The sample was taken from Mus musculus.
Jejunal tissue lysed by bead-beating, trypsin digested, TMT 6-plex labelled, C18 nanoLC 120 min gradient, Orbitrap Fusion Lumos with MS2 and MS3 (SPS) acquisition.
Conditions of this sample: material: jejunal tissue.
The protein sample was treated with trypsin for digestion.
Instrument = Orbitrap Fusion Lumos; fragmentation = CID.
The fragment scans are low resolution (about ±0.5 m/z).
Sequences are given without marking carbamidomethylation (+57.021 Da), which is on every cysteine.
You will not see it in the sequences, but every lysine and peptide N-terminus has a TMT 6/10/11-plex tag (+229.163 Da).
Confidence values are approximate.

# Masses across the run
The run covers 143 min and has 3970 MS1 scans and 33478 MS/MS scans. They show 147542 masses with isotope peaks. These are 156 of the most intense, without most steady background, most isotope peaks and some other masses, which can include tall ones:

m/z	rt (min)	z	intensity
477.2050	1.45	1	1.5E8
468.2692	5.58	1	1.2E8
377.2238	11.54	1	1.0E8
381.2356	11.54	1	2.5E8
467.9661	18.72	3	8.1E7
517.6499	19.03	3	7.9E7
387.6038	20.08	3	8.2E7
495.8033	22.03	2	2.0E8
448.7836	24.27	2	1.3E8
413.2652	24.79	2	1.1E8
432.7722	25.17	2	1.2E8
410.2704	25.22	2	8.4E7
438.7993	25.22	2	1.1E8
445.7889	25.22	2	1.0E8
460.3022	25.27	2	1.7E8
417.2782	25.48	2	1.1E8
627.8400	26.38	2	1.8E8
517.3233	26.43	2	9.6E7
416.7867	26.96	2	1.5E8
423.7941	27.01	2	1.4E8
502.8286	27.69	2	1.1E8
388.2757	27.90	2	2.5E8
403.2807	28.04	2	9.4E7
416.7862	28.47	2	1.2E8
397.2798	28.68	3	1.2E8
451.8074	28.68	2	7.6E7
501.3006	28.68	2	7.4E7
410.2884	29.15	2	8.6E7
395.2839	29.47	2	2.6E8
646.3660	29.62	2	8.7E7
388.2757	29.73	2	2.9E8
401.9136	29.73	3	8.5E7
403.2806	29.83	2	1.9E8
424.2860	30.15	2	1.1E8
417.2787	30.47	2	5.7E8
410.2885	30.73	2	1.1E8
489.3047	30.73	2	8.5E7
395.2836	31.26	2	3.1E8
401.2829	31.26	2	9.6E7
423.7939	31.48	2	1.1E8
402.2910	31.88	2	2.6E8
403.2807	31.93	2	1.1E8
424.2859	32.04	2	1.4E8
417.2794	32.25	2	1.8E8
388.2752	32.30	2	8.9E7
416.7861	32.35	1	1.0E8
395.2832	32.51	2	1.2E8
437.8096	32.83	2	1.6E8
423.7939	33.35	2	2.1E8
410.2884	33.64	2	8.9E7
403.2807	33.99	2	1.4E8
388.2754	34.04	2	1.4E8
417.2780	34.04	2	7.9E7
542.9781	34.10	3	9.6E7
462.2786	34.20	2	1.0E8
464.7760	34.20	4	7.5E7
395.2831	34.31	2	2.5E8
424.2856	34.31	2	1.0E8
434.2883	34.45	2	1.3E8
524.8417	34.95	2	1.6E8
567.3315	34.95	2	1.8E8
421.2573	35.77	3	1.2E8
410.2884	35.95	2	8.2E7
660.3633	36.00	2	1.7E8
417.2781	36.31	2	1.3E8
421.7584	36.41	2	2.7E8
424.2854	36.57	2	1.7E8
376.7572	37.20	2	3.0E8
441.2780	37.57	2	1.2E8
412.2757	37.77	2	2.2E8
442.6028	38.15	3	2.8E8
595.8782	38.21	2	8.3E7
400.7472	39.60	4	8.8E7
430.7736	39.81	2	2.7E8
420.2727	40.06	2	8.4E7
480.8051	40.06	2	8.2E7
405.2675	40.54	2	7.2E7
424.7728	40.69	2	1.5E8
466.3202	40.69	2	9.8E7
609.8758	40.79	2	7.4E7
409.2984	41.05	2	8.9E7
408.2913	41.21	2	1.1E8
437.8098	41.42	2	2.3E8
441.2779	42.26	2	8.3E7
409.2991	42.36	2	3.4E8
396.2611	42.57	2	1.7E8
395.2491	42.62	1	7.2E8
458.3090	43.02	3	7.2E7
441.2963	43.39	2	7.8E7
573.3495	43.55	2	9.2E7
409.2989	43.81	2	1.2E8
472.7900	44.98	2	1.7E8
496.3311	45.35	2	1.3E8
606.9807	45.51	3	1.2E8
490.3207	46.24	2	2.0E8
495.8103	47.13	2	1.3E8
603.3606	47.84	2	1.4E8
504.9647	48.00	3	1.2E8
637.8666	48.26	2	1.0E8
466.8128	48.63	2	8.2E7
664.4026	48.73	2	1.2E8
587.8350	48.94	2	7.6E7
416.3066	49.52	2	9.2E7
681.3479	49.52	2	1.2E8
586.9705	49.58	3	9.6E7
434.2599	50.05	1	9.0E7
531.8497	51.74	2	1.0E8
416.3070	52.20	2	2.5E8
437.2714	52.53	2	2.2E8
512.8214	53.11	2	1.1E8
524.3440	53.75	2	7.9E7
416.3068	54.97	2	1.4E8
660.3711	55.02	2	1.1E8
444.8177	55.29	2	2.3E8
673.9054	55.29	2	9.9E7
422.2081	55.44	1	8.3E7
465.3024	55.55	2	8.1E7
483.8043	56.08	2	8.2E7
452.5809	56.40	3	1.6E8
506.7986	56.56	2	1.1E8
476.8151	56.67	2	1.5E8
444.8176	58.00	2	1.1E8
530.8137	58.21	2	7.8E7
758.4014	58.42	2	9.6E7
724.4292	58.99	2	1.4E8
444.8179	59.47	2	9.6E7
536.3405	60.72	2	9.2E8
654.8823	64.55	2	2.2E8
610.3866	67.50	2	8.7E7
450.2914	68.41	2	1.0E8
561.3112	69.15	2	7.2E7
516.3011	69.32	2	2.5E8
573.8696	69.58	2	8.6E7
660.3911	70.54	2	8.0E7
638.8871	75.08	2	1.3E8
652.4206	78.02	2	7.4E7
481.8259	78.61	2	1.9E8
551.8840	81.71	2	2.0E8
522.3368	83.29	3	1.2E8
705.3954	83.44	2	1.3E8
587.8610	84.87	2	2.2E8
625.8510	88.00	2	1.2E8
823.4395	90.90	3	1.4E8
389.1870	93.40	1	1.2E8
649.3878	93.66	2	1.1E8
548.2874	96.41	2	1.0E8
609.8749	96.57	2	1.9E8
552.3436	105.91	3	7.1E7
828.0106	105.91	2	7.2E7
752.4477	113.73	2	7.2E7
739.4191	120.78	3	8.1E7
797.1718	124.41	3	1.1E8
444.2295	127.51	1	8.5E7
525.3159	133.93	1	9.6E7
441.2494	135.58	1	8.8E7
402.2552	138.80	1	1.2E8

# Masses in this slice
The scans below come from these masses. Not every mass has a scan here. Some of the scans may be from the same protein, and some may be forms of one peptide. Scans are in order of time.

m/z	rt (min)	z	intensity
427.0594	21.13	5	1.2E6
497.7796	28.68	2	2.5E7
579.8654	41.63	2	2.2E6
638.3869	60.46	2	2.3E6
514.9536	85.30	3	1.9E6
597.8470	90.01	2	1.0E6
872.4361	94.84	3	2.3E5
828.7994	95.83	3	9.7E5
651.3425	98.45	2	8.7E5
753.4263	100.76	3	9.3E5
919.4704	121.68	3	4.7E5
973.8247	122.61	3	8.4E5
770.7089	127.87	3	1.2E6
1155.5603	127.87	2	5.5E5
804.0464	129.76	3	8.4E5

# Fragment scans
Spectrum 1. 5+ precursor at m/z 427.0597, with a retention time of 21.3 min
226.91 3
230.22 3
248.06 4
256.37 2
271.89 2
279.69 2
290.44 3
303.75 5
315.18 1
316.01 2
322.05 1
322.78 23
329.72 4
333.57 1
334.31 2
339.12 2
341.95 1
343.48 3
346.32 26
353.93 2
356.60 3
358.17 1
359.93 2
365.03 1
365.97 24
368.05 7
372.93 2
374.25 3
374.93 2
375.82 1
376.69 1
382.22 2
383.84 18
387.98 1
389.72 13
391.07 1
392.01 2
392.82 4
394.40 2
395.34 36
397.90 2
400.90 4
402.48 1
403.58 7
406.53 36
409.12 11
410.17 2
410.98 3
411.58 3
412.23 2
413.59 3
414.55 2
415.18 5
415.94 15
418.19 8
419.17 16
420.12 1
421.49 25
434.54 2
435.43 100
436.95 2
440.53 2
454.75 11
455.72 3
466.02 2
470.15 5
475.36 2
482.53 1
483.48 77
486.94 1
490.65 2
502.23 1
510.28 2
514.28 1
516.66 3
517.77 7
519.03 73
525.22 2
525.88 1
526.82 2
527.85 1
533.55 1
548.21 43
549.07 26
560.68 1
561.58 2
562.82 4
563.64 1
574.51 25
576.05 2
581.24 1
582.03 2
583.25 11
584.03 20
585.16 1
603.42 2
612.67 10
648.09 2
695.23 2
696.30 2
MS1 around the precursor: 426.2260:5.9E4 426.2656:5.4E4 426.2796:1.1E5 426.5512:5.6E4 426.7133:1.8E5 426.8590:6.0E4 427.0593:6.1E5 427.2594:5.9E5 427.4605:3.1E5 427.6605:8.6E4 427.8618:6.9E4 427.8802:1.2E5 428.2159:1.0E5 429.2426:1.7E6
Candidate: KAPGGPEAGAAHKPR
Assignment confidence: firm
From: RIKEN cDNA 2200002D01 gene (2200002D01Rik, Q9D809)
Ions assigned:
419.17: y5(2+)
454.75: y6(2+) +A
483.48: y7(2+) +G
322.78: y7(3+)
519.03: y8(2+) +A
346.32: y8(3+)
583.25: y9(2+) +E
435.43: b5(2+)
548.21: b7(2+) +PE
584.03: b8(2+) +A
612.67: b9(2+) +G

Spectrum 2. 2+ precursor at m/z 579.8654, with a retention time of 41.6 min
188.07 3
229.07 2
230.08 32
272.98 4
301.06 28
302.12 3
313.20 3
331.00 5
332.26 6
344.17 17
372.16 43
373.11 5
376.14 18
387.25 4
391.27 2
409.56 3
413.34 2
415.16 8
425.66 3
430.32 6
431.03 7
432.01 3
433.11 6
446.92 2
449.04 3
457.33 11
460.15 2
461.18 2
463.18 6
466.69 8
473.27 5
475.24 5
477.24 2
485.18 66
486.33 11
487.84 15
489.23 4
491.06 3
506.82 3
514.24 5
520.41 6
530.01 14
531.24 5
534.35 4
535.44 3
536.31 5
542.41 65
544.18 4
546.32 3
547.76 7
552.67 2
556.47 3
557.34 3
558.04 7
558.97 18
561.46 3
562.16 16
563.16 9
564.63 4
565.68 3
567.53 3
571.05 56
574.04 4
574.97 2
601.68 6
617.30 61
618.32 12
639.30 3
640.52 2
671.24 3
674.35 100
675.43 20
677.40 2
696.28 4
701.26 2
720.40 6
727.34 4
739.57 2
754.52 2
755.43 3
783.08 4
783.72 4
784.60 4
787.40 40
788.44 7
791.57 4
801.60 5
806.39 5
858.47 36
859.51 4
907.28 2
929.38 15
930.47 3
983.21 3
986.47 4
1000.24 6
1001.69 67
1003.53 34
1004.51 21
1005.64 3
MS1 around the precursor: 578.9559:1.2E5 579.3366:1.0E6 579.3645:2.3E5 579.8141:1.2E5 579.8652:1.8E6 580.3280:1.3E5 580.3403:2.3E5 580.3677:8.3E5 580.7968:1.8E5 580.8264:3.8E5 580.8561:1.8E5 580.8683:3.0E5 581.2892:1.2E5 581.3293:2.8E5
Candidate: AALGPGSK
Assignment confidence: firm
From: RIKEN cDNA 2200002D01 gene (2200002D01Rik, Q9D809)
Ions assigned:
376.14: y1 +K
463.18: y2 +S
617.30: y4 +PG
674.35: y5 +G
787.40: y6 +L
858.47: y7 +A
301.06: b1 +A
372.16: b2 +A
485.18: b3 +L
542.41: b4 +G
639.30: b5 +P
696.28: b6 +G
344.17: a2
457.33: a3
571.05: prec-18(2+)
373.11: b2 isotope
486.33: b3 isotope
618.32: y4 isotope
675.43: y5 isotope
788.44: y6 isotope
859.51: y7 isotope

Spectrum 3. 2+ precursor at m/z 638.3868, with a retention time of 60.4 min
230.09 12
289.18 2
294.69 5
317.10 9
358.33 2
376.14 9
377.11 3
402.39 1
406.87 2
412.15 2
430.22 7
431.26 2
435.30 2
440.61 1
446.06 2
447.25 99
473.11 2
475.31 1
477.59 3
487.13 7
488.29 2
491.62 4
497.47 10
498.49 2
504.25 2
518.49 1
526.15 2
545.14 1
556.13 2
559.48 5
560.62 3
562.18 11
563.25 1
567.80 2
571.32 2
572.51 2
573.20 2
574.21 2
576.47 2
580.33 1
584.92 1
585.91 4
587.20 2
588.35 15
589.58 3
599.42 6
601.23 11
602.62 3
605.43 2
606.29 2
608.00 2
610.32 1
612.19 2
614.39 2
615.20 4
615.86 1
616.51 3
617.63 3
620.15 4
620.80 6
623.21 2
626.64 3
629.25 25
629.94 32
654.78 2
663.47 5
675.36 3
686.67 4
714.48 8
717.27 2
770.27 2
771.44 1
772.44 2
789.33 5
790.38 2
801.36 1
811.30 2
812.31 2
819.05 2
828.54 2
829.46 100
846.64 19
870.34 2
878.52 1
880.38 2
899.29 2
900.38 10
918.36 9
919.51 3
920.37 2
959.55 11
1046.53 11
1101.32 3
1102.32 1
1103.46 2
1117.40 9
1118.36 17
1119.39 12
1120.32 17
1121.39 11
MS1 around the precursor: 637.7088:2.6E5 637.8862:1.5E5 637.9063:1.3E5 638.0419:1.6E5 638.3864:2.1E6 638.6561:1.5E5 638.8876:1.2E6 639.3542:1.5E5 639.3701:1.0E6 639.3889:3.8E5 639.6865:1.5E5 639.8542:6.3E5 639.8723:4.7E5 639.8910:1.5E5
Candidate: SLGNLDAK
Assignment confidence: firm
From: GDP-mannose 4,6 dehydratase (Gmds, Q8K0C9)
Ions assigned:
376.14: y1 +K
447.25: y2 +A
562.18: y3 +D
675.36: y4 +L
789.33: y5 +N
846.64: y6 +G
959.55: y7 +L
317.10: b1 +S
487.13: b3 +LG
601.23: b4 +N
714.48: b5 +L
829.46: b6 +D
900.38: b7 +A
828.54: y6-18
812.31: b6-17
629.25: prec-18(2+)
377.11: y1 isotope
488.29: b3 isotope
563.25: y3 isotope
790.38: y5 isotope

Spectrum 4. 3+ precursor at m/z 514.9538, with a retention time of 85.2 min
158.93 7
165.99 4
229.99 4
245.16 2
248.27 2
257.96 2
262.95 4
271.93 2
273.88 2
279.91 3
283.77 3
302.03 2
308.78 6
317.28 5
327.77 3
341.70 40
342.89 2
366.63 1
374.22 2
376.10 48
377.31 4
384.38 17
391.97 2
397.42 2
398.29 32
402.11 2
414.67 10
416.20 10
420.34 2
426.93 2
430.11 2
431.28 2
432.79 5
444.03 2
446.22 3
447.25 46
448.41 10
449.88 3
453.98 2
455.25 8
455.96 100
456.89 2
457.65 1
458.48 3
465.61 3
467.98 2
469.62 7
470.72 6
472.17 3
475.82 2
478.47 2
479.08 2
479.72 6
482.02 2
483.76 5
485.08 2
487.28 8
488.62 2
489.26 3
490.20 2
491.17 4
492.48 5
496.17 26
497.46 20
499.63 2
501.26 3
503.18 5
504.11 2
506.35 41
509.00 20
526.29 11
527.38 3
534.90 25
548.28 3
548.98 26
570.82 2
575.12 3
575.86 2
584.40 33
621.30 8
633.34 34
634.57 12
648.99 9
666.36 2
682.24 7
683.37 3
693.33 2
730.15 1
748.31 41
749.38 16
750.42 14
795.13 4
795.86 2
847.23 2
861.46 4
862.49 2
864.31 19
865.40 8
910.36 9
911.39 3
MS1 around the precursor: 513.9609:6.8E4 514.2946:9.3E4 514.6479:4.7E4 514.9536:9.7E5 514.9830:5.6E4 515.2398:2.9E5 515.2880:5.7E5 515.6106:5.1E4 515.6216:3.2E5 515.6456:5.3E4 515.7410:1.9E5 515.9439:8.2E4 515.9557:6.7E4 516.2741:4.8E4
Candidate: EHWLDWAK
Assignment confidence: firm
From: Solute carrier family 15 member 1 (Slc15a1, Q9JIP7)
Ions assigned:
376.10: y1 +K
447.25: y2 +A
633.34: y3 +W
748.31: y4 +D
861.46: y5 +L
496.17: b2 +EH
682.24: b3 +W
341.70: b3(2+)
398.29: b4(2+) +L
910.36: b5 +D
455.96: b5(2+)
548.98: b6(2+) +W
584.40: b7(2+) +A
509.00: prec-18(3+)
158.93: imm. W
448.41: y2 isotope
683.37: b3 isotope
749.38: y4 isotope
862.49: y5 isotope
911.39: b5 isotope

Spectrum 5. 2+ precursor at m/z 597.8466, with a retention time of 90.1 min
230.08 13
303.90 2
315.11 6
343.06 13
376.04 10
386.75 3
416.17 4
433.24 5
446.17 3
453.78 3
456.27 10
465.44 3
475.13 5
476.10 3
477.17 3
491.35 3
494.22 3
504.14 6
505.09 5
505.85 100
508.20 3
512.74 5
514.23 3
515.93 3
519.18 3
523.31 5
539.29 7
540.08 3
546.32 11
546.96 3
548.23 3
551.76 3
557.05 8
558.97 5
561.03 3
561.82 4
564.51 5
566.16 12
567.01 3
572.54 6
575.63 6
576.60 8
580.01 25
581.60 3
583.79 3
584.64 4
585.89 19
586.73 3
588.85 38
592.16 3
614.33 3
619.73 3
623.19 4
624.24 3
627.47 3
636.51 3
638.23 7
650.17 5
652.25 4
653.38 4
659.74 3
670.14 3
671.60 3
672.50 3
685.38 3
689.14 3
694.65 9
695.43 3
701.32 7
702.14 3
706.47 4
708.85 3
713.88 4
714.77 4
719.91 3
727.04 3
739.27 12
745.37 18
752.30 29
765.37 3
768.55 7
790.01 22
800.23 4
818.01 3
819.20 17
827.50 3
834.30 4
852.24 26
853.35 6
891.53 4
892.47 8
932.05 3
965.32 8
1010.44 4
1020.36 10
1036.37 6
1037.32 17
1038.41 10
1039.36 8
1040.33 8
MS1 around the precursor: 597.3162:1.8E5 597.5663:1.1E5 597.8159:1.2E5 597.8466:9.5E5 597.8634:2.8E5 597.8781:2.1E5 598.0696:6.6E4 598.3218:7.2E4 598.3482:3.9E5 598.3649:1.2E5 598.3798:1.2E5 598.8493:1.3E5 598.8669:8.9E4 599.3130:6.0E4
Candidate: LITGMFQR
Assignment confidence: firm
From: Elongation factor 1-gamma (Eef1g, Q9D8N0)
Ions assigned:
638.23: y5
739.27: y6 +T
852.24: y7 +I
343.06: b1 +L
456.27: b2 +I
557.05: b3 +T
614.33: b4 +G
745.37: b5 +M
892.47: b6 +F
1020.36: b7 +Q
834.30: y7-18
539.29: b3-18
315.11: a1
588.85: prec-18(2+)
853.35: y7 isotope

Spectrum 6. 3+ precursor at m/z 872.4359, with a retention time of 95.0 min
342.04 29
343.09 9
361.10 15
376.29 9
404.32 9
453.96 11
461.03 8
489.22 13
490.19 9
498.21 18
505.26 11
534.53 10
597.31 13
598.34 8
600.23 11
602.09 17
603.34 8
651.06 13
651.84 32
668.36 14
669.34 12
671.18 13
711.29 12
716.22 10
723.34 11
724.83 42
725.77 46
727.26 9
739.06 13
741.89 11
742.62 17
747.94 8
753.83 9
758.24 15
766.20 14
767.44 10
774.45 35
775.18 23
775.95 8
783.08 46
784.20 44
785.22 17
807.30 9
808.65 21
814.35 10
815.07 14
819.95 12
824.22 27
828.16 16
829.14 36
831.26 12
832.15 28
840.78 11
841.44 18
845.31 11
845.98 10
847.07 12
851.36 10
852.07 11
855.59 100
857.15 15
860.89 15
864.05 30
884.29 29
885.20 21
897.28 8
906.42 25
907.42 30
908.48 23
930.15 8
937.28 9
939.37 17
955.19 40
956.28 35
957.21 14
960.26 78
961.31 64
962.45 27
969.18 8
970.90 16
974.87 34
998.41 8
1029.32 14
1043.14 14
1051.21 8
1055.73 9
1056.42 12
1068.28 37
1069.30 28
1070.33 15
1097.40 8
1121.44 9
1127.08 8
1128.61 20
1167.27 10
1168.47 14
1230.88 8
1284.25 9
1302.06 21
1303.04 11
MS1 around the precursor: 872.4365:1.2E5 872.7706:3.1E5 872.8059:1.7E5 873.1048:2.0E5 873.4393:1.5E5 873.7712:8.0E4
Candidate: MLQNDEPEDFVIATGEVHSVR
Assignment confidence: firm
From: GDP-mannose 4,6 dehydratase (Gmds, Q8K0C9)
Ions assigned:
498.21: y4
783.08: y7 +GEV
884.29: y8 +T
955.19: y9 +A
1068.28: y10 +I
534.53: y10(2+)
1167.27: y11 +V
828.16: y15(2+)
602.09: b3 +MLQ
716.22: b4 +N
831.26: b5 +D
960.26: b6 +E
724.83: b10(2+)
774.45: b11(2+) +V
998.41: y18-18(2+)
361.10: y3 or b1
885.20: y8 isotope
1069.30: y10 isotope

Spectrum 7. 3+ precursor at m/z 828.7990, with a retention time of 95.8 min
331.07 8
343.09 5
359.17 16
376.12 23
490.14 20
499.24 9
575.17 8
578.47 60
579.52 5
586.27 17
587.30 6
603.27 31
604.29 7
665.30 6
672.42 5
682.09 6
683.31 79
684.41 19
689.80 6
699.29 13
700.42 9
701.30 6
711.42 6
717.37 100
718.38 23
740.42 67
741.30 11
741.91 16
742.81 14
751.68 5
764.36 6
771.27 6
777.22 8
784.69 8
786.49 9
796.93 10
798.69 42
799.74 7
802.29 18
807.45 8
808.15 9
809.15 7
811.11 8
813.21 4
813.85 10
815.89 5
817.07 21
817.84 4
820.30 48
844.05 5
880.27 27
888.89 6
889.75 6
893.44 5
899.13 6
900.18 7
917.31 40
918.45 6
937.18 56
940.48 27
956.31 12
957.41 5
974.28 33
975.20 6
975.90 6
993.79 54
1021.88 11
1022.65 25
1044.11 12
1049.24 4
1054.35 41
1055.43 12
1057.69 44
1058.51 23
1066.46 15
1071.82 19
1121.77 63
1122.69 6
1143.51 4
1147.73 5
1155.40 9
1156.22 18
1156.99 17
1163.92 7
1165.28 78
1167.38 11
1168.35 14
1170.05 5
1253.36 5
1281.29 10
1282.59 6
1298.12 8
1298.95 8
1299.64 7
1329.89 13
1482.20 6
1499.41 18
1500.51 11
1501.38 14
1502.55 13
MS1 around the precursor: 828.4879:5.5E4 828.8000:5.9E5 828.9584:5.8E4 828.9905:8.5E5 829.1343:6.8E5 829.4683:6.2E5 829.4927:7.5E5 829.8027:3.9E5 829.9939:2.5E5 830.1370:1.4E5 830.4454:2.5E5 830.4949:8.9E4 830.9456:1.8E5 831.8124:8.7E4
Candidate: IINEVKPTEIYNLGAQSH
Assignment confidence: firm
From: GDP-mannose 4,6 dehydratase (Gmds, Q8K0C9)
Ions assigned:
499.24: y5
665.30: y12(2+)
844.05: y13(2+) +K
893.44: y14(2+) +V
1071.82: y17(2+) +INE
343.09: b1 +I
699.29: b4 +INE
578.47: b6(2+) +VK
741.91: b9(2+) +PTE
798.69: b10(2+) +I
880.27: b11(2+) +Y
937.18: b12(2+) +N
993.79: b13(2+) +L
1057.69: b15(2+) +GA
1121.77: b16(2+) +Q
1165.28: b17(2+) +S
1156.22: b17-18(2+)

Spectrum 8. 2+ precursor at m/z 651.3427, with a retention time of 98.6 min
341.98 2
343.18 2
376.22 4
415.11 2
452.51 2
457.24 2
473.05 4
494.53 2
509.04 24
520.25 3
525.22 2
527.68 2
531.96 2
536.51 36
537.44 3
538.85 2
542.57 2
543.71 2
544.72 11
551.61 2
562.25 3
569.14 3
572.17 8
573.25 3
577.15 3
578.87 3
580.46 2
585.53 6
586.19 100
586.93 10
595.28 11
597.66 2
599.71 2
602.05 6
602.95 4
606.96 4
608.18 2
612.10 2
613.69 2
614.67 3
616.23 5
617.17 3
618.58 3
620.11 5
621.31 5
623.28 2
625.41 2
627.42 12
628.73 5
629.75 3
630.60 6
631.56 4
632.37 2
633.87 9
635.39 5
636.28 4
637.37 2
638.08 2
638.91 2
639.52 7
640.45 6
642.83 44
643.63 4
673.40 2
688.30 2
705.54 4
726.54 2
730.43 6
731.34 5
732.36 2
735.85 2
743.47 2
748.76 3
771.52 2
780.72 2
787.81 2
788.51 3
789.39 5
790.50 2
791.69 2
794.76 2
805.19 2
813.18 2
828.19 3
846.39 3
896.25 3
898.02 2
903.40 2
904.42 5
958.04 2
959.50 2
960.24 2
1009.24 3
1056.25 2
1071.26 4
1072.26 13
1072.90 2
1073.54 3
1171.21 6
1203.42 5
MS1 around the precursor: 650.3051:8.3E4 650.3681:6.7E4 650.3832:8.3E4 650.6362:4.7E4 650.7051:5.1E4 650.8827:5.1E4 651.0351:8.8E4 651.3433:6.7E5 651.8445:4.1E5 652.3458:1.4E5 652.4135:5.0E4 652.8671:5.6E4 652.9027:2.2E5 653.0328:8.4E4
Candidate: LNGTDPEDVI
Assignment confidence: speculative
From: Myosin regulatory light chain 12B (Myl12b, Q3THE2) (or a close relative), if the peptide is right
Ions assigned:
572.17: y5
788.51: y7 +TD
730.43: b5
642.83: prec-18(2+)
573.25: y5 isotope

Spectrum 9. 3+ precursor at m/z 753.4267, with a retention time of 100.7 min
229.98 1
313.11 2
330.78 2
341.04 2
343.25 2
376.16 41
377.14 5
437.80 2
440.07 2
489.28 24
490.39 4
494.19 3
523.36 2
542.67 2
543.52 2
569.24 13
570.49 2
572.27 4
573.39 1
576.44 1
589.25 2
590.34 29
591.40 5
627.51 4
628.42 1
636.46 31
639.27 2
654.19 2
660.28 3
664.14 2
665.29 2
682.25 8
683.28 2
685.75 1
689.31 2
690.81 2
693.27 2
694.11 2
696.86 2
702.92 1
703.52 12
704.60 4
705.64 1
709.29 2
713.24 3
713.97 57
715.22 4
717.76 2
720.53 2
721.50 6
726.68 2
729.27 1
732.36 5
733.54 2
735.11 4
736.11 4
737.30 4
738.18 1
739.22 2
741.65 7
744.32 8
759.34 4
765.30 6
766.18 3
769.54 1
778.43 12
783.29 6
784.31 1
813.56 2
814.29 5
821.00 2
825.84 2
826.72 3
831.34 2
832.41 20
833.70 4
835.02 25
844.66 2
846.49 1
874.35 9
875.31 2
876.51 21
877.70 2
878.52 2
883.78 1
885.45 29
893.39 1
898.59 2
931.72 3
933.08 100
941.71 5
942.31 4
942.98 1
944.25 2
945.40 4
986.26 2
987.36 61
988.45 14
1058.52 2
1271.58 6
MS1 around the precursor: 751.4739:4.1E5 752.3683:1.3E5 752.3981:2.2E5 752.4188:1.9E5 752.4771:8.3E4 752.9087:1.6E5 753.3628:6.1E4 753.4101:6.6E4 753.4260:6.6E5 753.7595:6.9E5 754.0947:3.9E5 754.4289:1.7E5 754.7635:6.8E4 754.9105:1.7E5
Candidate: SNQTVDIPENVEITLK
Assignment confidence: firm
From: Large ribosomal subunit protein uL6 (Rpl9, P51410)
Ions assigned:
376.16: y1 +K
489.28: y2 +L
590.34: y3 +T
703.52: y4 +I
832.41: y5 +E
1271.58: y9
636.46: y9(2+)
660.28: b4
759.34: b5 +V
874.35: b6 +D
987.36: b7 +I
713.97: b11(2+)
778.43: b12(2+) +E
835.02: b13(2+) +I
885.45: b14(2+) +T
572.27: y3-18
876.51: b14-18(2+)
933.08: b15-18(2+)
377.14: y1 isotope
490.39: y2 isotope
573.39: y3-18 isotope
591.40: y3 isotope
704.60: y4 isotope
875.31: b6 isotope
988.45: b7 isotope

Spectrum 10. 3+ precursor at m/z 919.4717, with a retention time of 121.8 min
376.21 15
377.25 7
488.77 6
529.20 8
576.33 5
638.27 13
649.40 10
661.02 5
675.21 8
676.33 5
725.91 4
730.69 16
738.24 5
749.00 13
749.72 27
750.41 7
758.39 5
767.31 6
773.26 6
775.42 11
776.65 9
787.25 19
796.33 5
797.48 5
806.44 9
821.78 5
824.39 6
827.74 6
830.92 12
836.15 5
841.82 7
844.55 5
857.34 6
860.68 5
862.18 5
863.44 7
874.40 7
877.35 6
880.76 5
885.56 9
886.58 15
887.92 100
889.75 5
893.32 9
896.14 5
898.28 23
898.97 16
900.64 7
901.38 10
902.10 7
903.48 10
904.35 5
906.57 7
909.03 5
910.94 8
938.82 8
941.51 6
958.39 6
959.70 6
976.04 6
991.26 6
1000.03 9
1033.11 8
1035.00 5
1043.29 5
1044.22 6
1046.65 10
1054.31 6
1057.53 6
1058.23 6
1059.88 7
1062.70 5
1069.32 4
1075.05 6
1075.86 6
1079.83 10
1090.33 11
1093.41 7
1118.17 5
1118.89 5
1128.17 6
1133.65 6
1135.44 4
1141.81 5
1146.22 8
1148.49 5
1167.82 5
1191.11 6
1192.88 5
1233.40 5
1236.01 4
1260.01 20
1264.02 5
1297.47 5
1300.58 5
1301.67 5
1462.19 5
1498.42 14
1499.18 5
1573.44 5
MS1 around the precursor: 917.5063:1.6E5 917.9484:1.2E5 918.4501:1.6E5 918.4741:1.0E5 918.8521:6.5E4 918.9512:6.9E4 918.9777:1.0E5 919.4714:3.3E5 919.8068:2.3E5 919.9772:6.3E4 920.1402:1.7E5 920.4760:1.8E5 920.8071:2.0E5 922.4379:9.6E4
Candidate: SNEDTLSVALPYFWEHFDK
Assignment confidence: firm
From: Elongation factor 1-gamma (Eef1g, Q9D8N0)
Ions assigned:
376.21: y1 +K
638.27: y3 +FD
775.42: y4 +H
749.72: y9(2+)
675.21: b4
1133.65: b17(2+)
1191.11: b18(2+) +D
886.58: y5-18
958.39: b7-18
1057.53: b8-18
1090.33: y6 or y16-18(2+)

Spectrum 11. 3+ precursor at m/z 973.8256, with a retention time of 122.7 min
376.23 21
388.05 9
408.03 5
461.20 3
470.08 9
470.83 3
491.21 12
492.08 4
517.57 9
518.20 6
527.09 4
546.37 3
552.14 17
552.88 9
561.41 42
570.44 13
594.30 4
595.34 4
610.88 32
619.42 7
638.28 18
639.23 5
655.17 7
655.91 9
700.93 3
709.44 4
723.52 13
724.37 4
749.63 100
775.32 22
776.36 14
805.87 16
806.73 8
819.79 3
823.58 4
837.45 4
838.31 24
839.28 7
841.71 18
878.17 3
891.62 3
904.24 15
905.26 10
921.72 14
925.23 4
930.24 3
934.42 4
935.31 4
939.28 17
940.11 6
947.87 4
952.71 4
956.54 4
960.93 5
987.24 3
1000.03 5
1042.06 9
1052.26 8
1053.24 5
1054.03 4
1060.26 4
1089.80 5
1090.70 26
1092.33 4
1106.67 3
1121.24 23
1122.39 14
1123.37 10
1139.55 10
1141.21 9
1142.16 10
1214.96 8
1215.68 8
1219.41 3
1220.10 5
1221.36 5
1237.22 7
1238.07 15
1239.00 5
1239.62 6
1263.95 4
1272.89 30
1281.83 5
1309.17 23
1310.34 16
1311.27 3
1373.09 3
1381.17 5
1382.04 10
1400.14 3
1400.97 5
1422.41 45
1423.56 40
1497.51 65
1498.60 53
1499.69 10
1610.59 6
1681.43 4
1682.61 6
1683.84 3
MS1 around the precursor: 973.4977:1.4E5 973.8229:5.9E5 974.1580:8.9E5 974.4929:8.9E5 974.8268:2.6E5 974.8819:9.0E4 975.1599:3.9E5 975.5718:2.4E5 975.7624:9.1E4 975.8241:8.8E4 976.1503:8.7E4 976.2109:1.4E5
Relative to scan 10, the neutral mass is about 163.06 Da heavier. Shared peaks include that scan's y1, y3, y4 and y9(2+). Moved by the same mass, divided by the ion's charge: that scan's b4 to 838.31 (b5 here), b17(2+) to 1214.96 (b18(2+) here), b18(2+) to 1272.89 (b19(2+) here).
Candidate: YSNEDTLSVALPYFWEHFDK
Assignment confidence: firm
From: Elongation factor 1-gamma (Eef1g, Q9D8N0)
Ions assigned:
376.23: y1 +K
491.21: y2 +D
638.28: y3 +F
775.32: y4 +H
388.05: y4(2+)
904.24: y5 +E
1497.51: y9
749.63: y9(2+)
1610.59: y10 +L
805.87: y10(2+)
561.41: y11(3+) +A
934.42: y13(2+) +SV
594.30: b3 +YSN
838.31: b5 +ED
939.28: b6 +T
470.08: b6(2+)
1052.26: b7 +L
1139.55: b8 +S
570.44: b8(2+)
1422.41: b11 +VAL
1682.61: b13 +PY
1214.96: b18(2+)
1272.89: b19(2+) +D
1219.41: y7-18
841.71: y11(2+) or b13(2+)
492.08: y2 isotope
639.23: y3 isotope
776.36: y4 isotope
839.28: b5 isotope
905.26: y5 isotope
940.11: b6 isotope
1053.24: b7 isotope
1423.56: b11 isotope
1498.60: y9 isotope

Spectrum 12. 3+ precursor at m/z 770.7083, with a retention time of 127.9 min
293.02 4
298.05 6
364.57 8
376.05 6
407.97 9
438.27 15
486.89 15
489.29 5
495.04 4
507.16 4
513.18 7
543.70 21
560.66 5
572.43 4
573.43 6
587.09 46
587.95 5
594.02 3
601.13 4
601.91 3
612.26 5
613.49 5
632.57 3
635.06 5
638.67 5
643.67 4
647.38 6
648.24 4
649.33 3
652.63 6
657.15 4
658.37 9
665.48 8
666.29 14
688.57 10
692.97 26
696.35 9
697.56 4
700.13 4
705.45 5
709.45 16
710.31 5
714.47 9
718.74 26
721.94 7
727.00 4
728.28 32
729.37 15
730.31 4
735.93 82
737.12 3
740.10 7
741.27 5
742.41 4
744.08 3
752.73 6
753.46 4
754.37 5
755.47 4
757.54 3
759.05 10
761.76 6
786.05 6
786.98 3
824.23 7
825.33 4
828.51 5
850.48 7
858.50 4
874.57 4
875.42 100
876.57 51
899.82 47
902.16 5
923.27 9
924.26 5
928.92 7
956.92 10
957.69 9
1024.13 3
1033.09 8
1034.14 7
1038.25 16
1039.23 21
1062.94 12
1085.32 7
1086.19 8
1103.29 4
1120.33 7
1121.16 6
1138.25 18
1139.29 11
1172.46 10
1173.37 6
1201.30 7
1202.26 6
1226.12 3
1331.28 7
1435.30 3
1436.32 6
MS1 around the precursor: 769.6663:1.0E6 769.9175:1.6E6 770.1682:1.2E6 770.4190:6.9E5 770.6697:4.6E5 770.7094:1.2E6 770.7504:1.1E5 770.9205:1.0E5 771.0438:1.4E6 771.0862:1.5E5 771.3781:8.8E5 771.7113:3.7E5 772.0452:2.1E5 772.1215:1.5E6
Candidate: GQELAFPLSPDWQVDYES
Assignment confidence: good
From: Elongation factor 1-gamma (Eef1g, Q9D8N0)
Ions assigned:
513.18: y4
612.26: y5 +V
740.10: y6 +Q
1138.25: y9 +PDW
657.15: b4
728.28: b5 +A
875.42: b6 +F
438.27: b6(2+)
486.89: b7(2+) +P
1172.46: b9 +LS
587.09: b9(2+)
692.97: b11(2+) +PD
899.82: b14(2+) +WQV
956.92: b15(2+) +D
1038.25: b16(2+) +Y
495.04: y4-18
729.37: b5 isotope
876.57: b6 isotope
1139.29: y9 isotope
1173.37: b9 isotope

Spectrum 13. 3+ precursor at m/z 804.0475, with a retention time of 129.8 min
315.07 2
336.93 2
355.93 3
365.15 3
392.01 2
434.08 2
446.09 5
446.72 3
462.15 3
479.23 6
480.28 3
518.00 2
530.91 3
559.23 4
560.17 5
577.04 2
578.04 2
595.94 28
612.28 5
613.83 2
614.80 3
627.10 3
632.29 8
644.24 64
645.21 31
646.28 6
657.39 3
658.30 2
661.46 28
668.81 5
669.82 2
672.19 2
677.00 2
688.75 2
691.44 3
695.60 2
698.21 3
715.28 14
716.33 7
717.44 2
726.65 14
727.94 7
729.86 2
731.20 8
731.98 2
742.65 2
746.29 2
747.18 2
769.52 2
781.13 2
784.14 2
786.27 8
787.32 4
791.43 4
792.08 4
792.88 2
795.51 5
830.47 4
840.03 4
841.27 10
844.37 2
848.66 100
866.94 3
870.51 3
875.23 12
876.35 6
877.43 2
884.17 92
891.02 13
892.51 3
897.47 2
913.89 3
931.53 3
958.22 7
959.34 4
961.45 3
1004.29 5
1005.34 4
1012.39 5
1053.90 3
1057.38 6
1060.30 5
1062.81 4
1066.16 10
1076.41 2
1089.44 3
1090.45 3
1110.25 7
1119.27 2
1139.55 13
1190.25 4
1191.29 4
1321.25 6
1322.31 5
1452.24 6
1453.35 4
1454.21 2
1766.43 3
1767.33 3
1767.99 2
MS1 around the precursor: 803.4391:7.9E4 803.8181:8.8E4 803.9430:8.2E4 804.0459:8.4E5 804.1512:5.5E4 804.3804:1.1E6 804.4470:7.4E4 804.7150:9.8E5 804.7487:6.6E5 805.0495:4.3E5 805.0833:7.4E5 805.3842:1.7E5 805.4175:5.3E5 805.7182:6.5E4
Candidate: NPTDAYLDAMMNEAPGPINF
Assignment confidence: good
From: Myosin regulatory light chain 12B (Myl12b, Q3THE2)
Ions assigned:
644.24: y6
715.28: y7 +A
958.22: y9 +NE
727.94: b5
891.02: b6 +Y
1004.29: b7 +L
1119.27: b8 +D
1190.25: b9 +A
595.94: b9(2+)
1321.25: b10 +M
661.46: b10(2+)
1452.24: b11 +M
726.65: b11(2+)
848.66: b13(2+) +NE
1766.43: b14 +A
884.17: b14(2+)
1066.16: b18(2+)
875.23: b14-17(2+) or b14-18(2+)
645.21: y6 isotope
716.33: y7 isotope
959.34: y9 isotope
1005.34: b7 isotope
1191.29: b9 isotope
1322.31: b10 isotope
1453.35: b11 isotope
1767.33: b14 isotope

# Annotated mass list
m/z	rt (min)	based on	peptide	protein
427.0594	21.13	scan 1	KAPGGPEAGAAHKPR	RIKEN cDNA 2200002D01 gene (Q9D809)
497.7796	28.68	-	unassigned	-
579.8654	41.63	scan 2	AALGPGSK	RIKEN cDNA 2200002D01 gene (Q9D809)
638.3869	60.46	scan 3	SLGNLDAK	Gmds
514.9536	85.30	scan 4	EHWLDWAK	Slc15a1
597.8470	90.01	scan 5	LITGMFQR	Eef1g
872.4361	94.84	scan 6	MLQNDEPEDFVIATGEVHSVR	Gmds
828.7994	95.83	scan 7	IINEVKPTEIYNLGAQSH	Gmds
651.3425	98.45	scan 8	LNGTDPEDVI (only a guess)	Myl12b (or a close relative), if the peptide is right
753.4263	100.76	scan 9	SNQTVDIPENVEITLK	Rpl9
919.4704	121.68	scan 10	SNEDTLSVALPYFWEHFDK	Eef1g
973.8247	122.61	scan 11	YSNEDTLSVALPYFWEHFDK	Eef1g
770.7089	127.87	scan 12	GQELAFPLSPDWQVDYES	Eef1g
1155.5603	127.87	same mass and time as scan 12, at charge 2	GQELAFPLSPDWQVDYES	Eef1g
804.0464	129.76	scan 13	NPTDAYLDAMMNEAPGPINF	Myl12b

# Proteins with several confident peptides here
- Scans 1 and 2: 2 peptides of RIKEN cDNA 2200002D01 gene (2200002D01Rik, Q9D809). These scans cover residues 7-14 and 31-45 of its 114 residues.
- Scans 3, 6 and 7: 3 peptides of GDP-mannose 4,6 dehydratase (Gmds, Q8K0C9). These scans cover residues 96-113, 239-246 and 262-282 of its 372 residues.
- Scans 5, 10, 11 and 12: 4 peptides of Elongation factor 1-gamma (Eef1g, Q9D8N0). These scans cover residues 297-316, 341-348 and 379-396 of its 437 residues.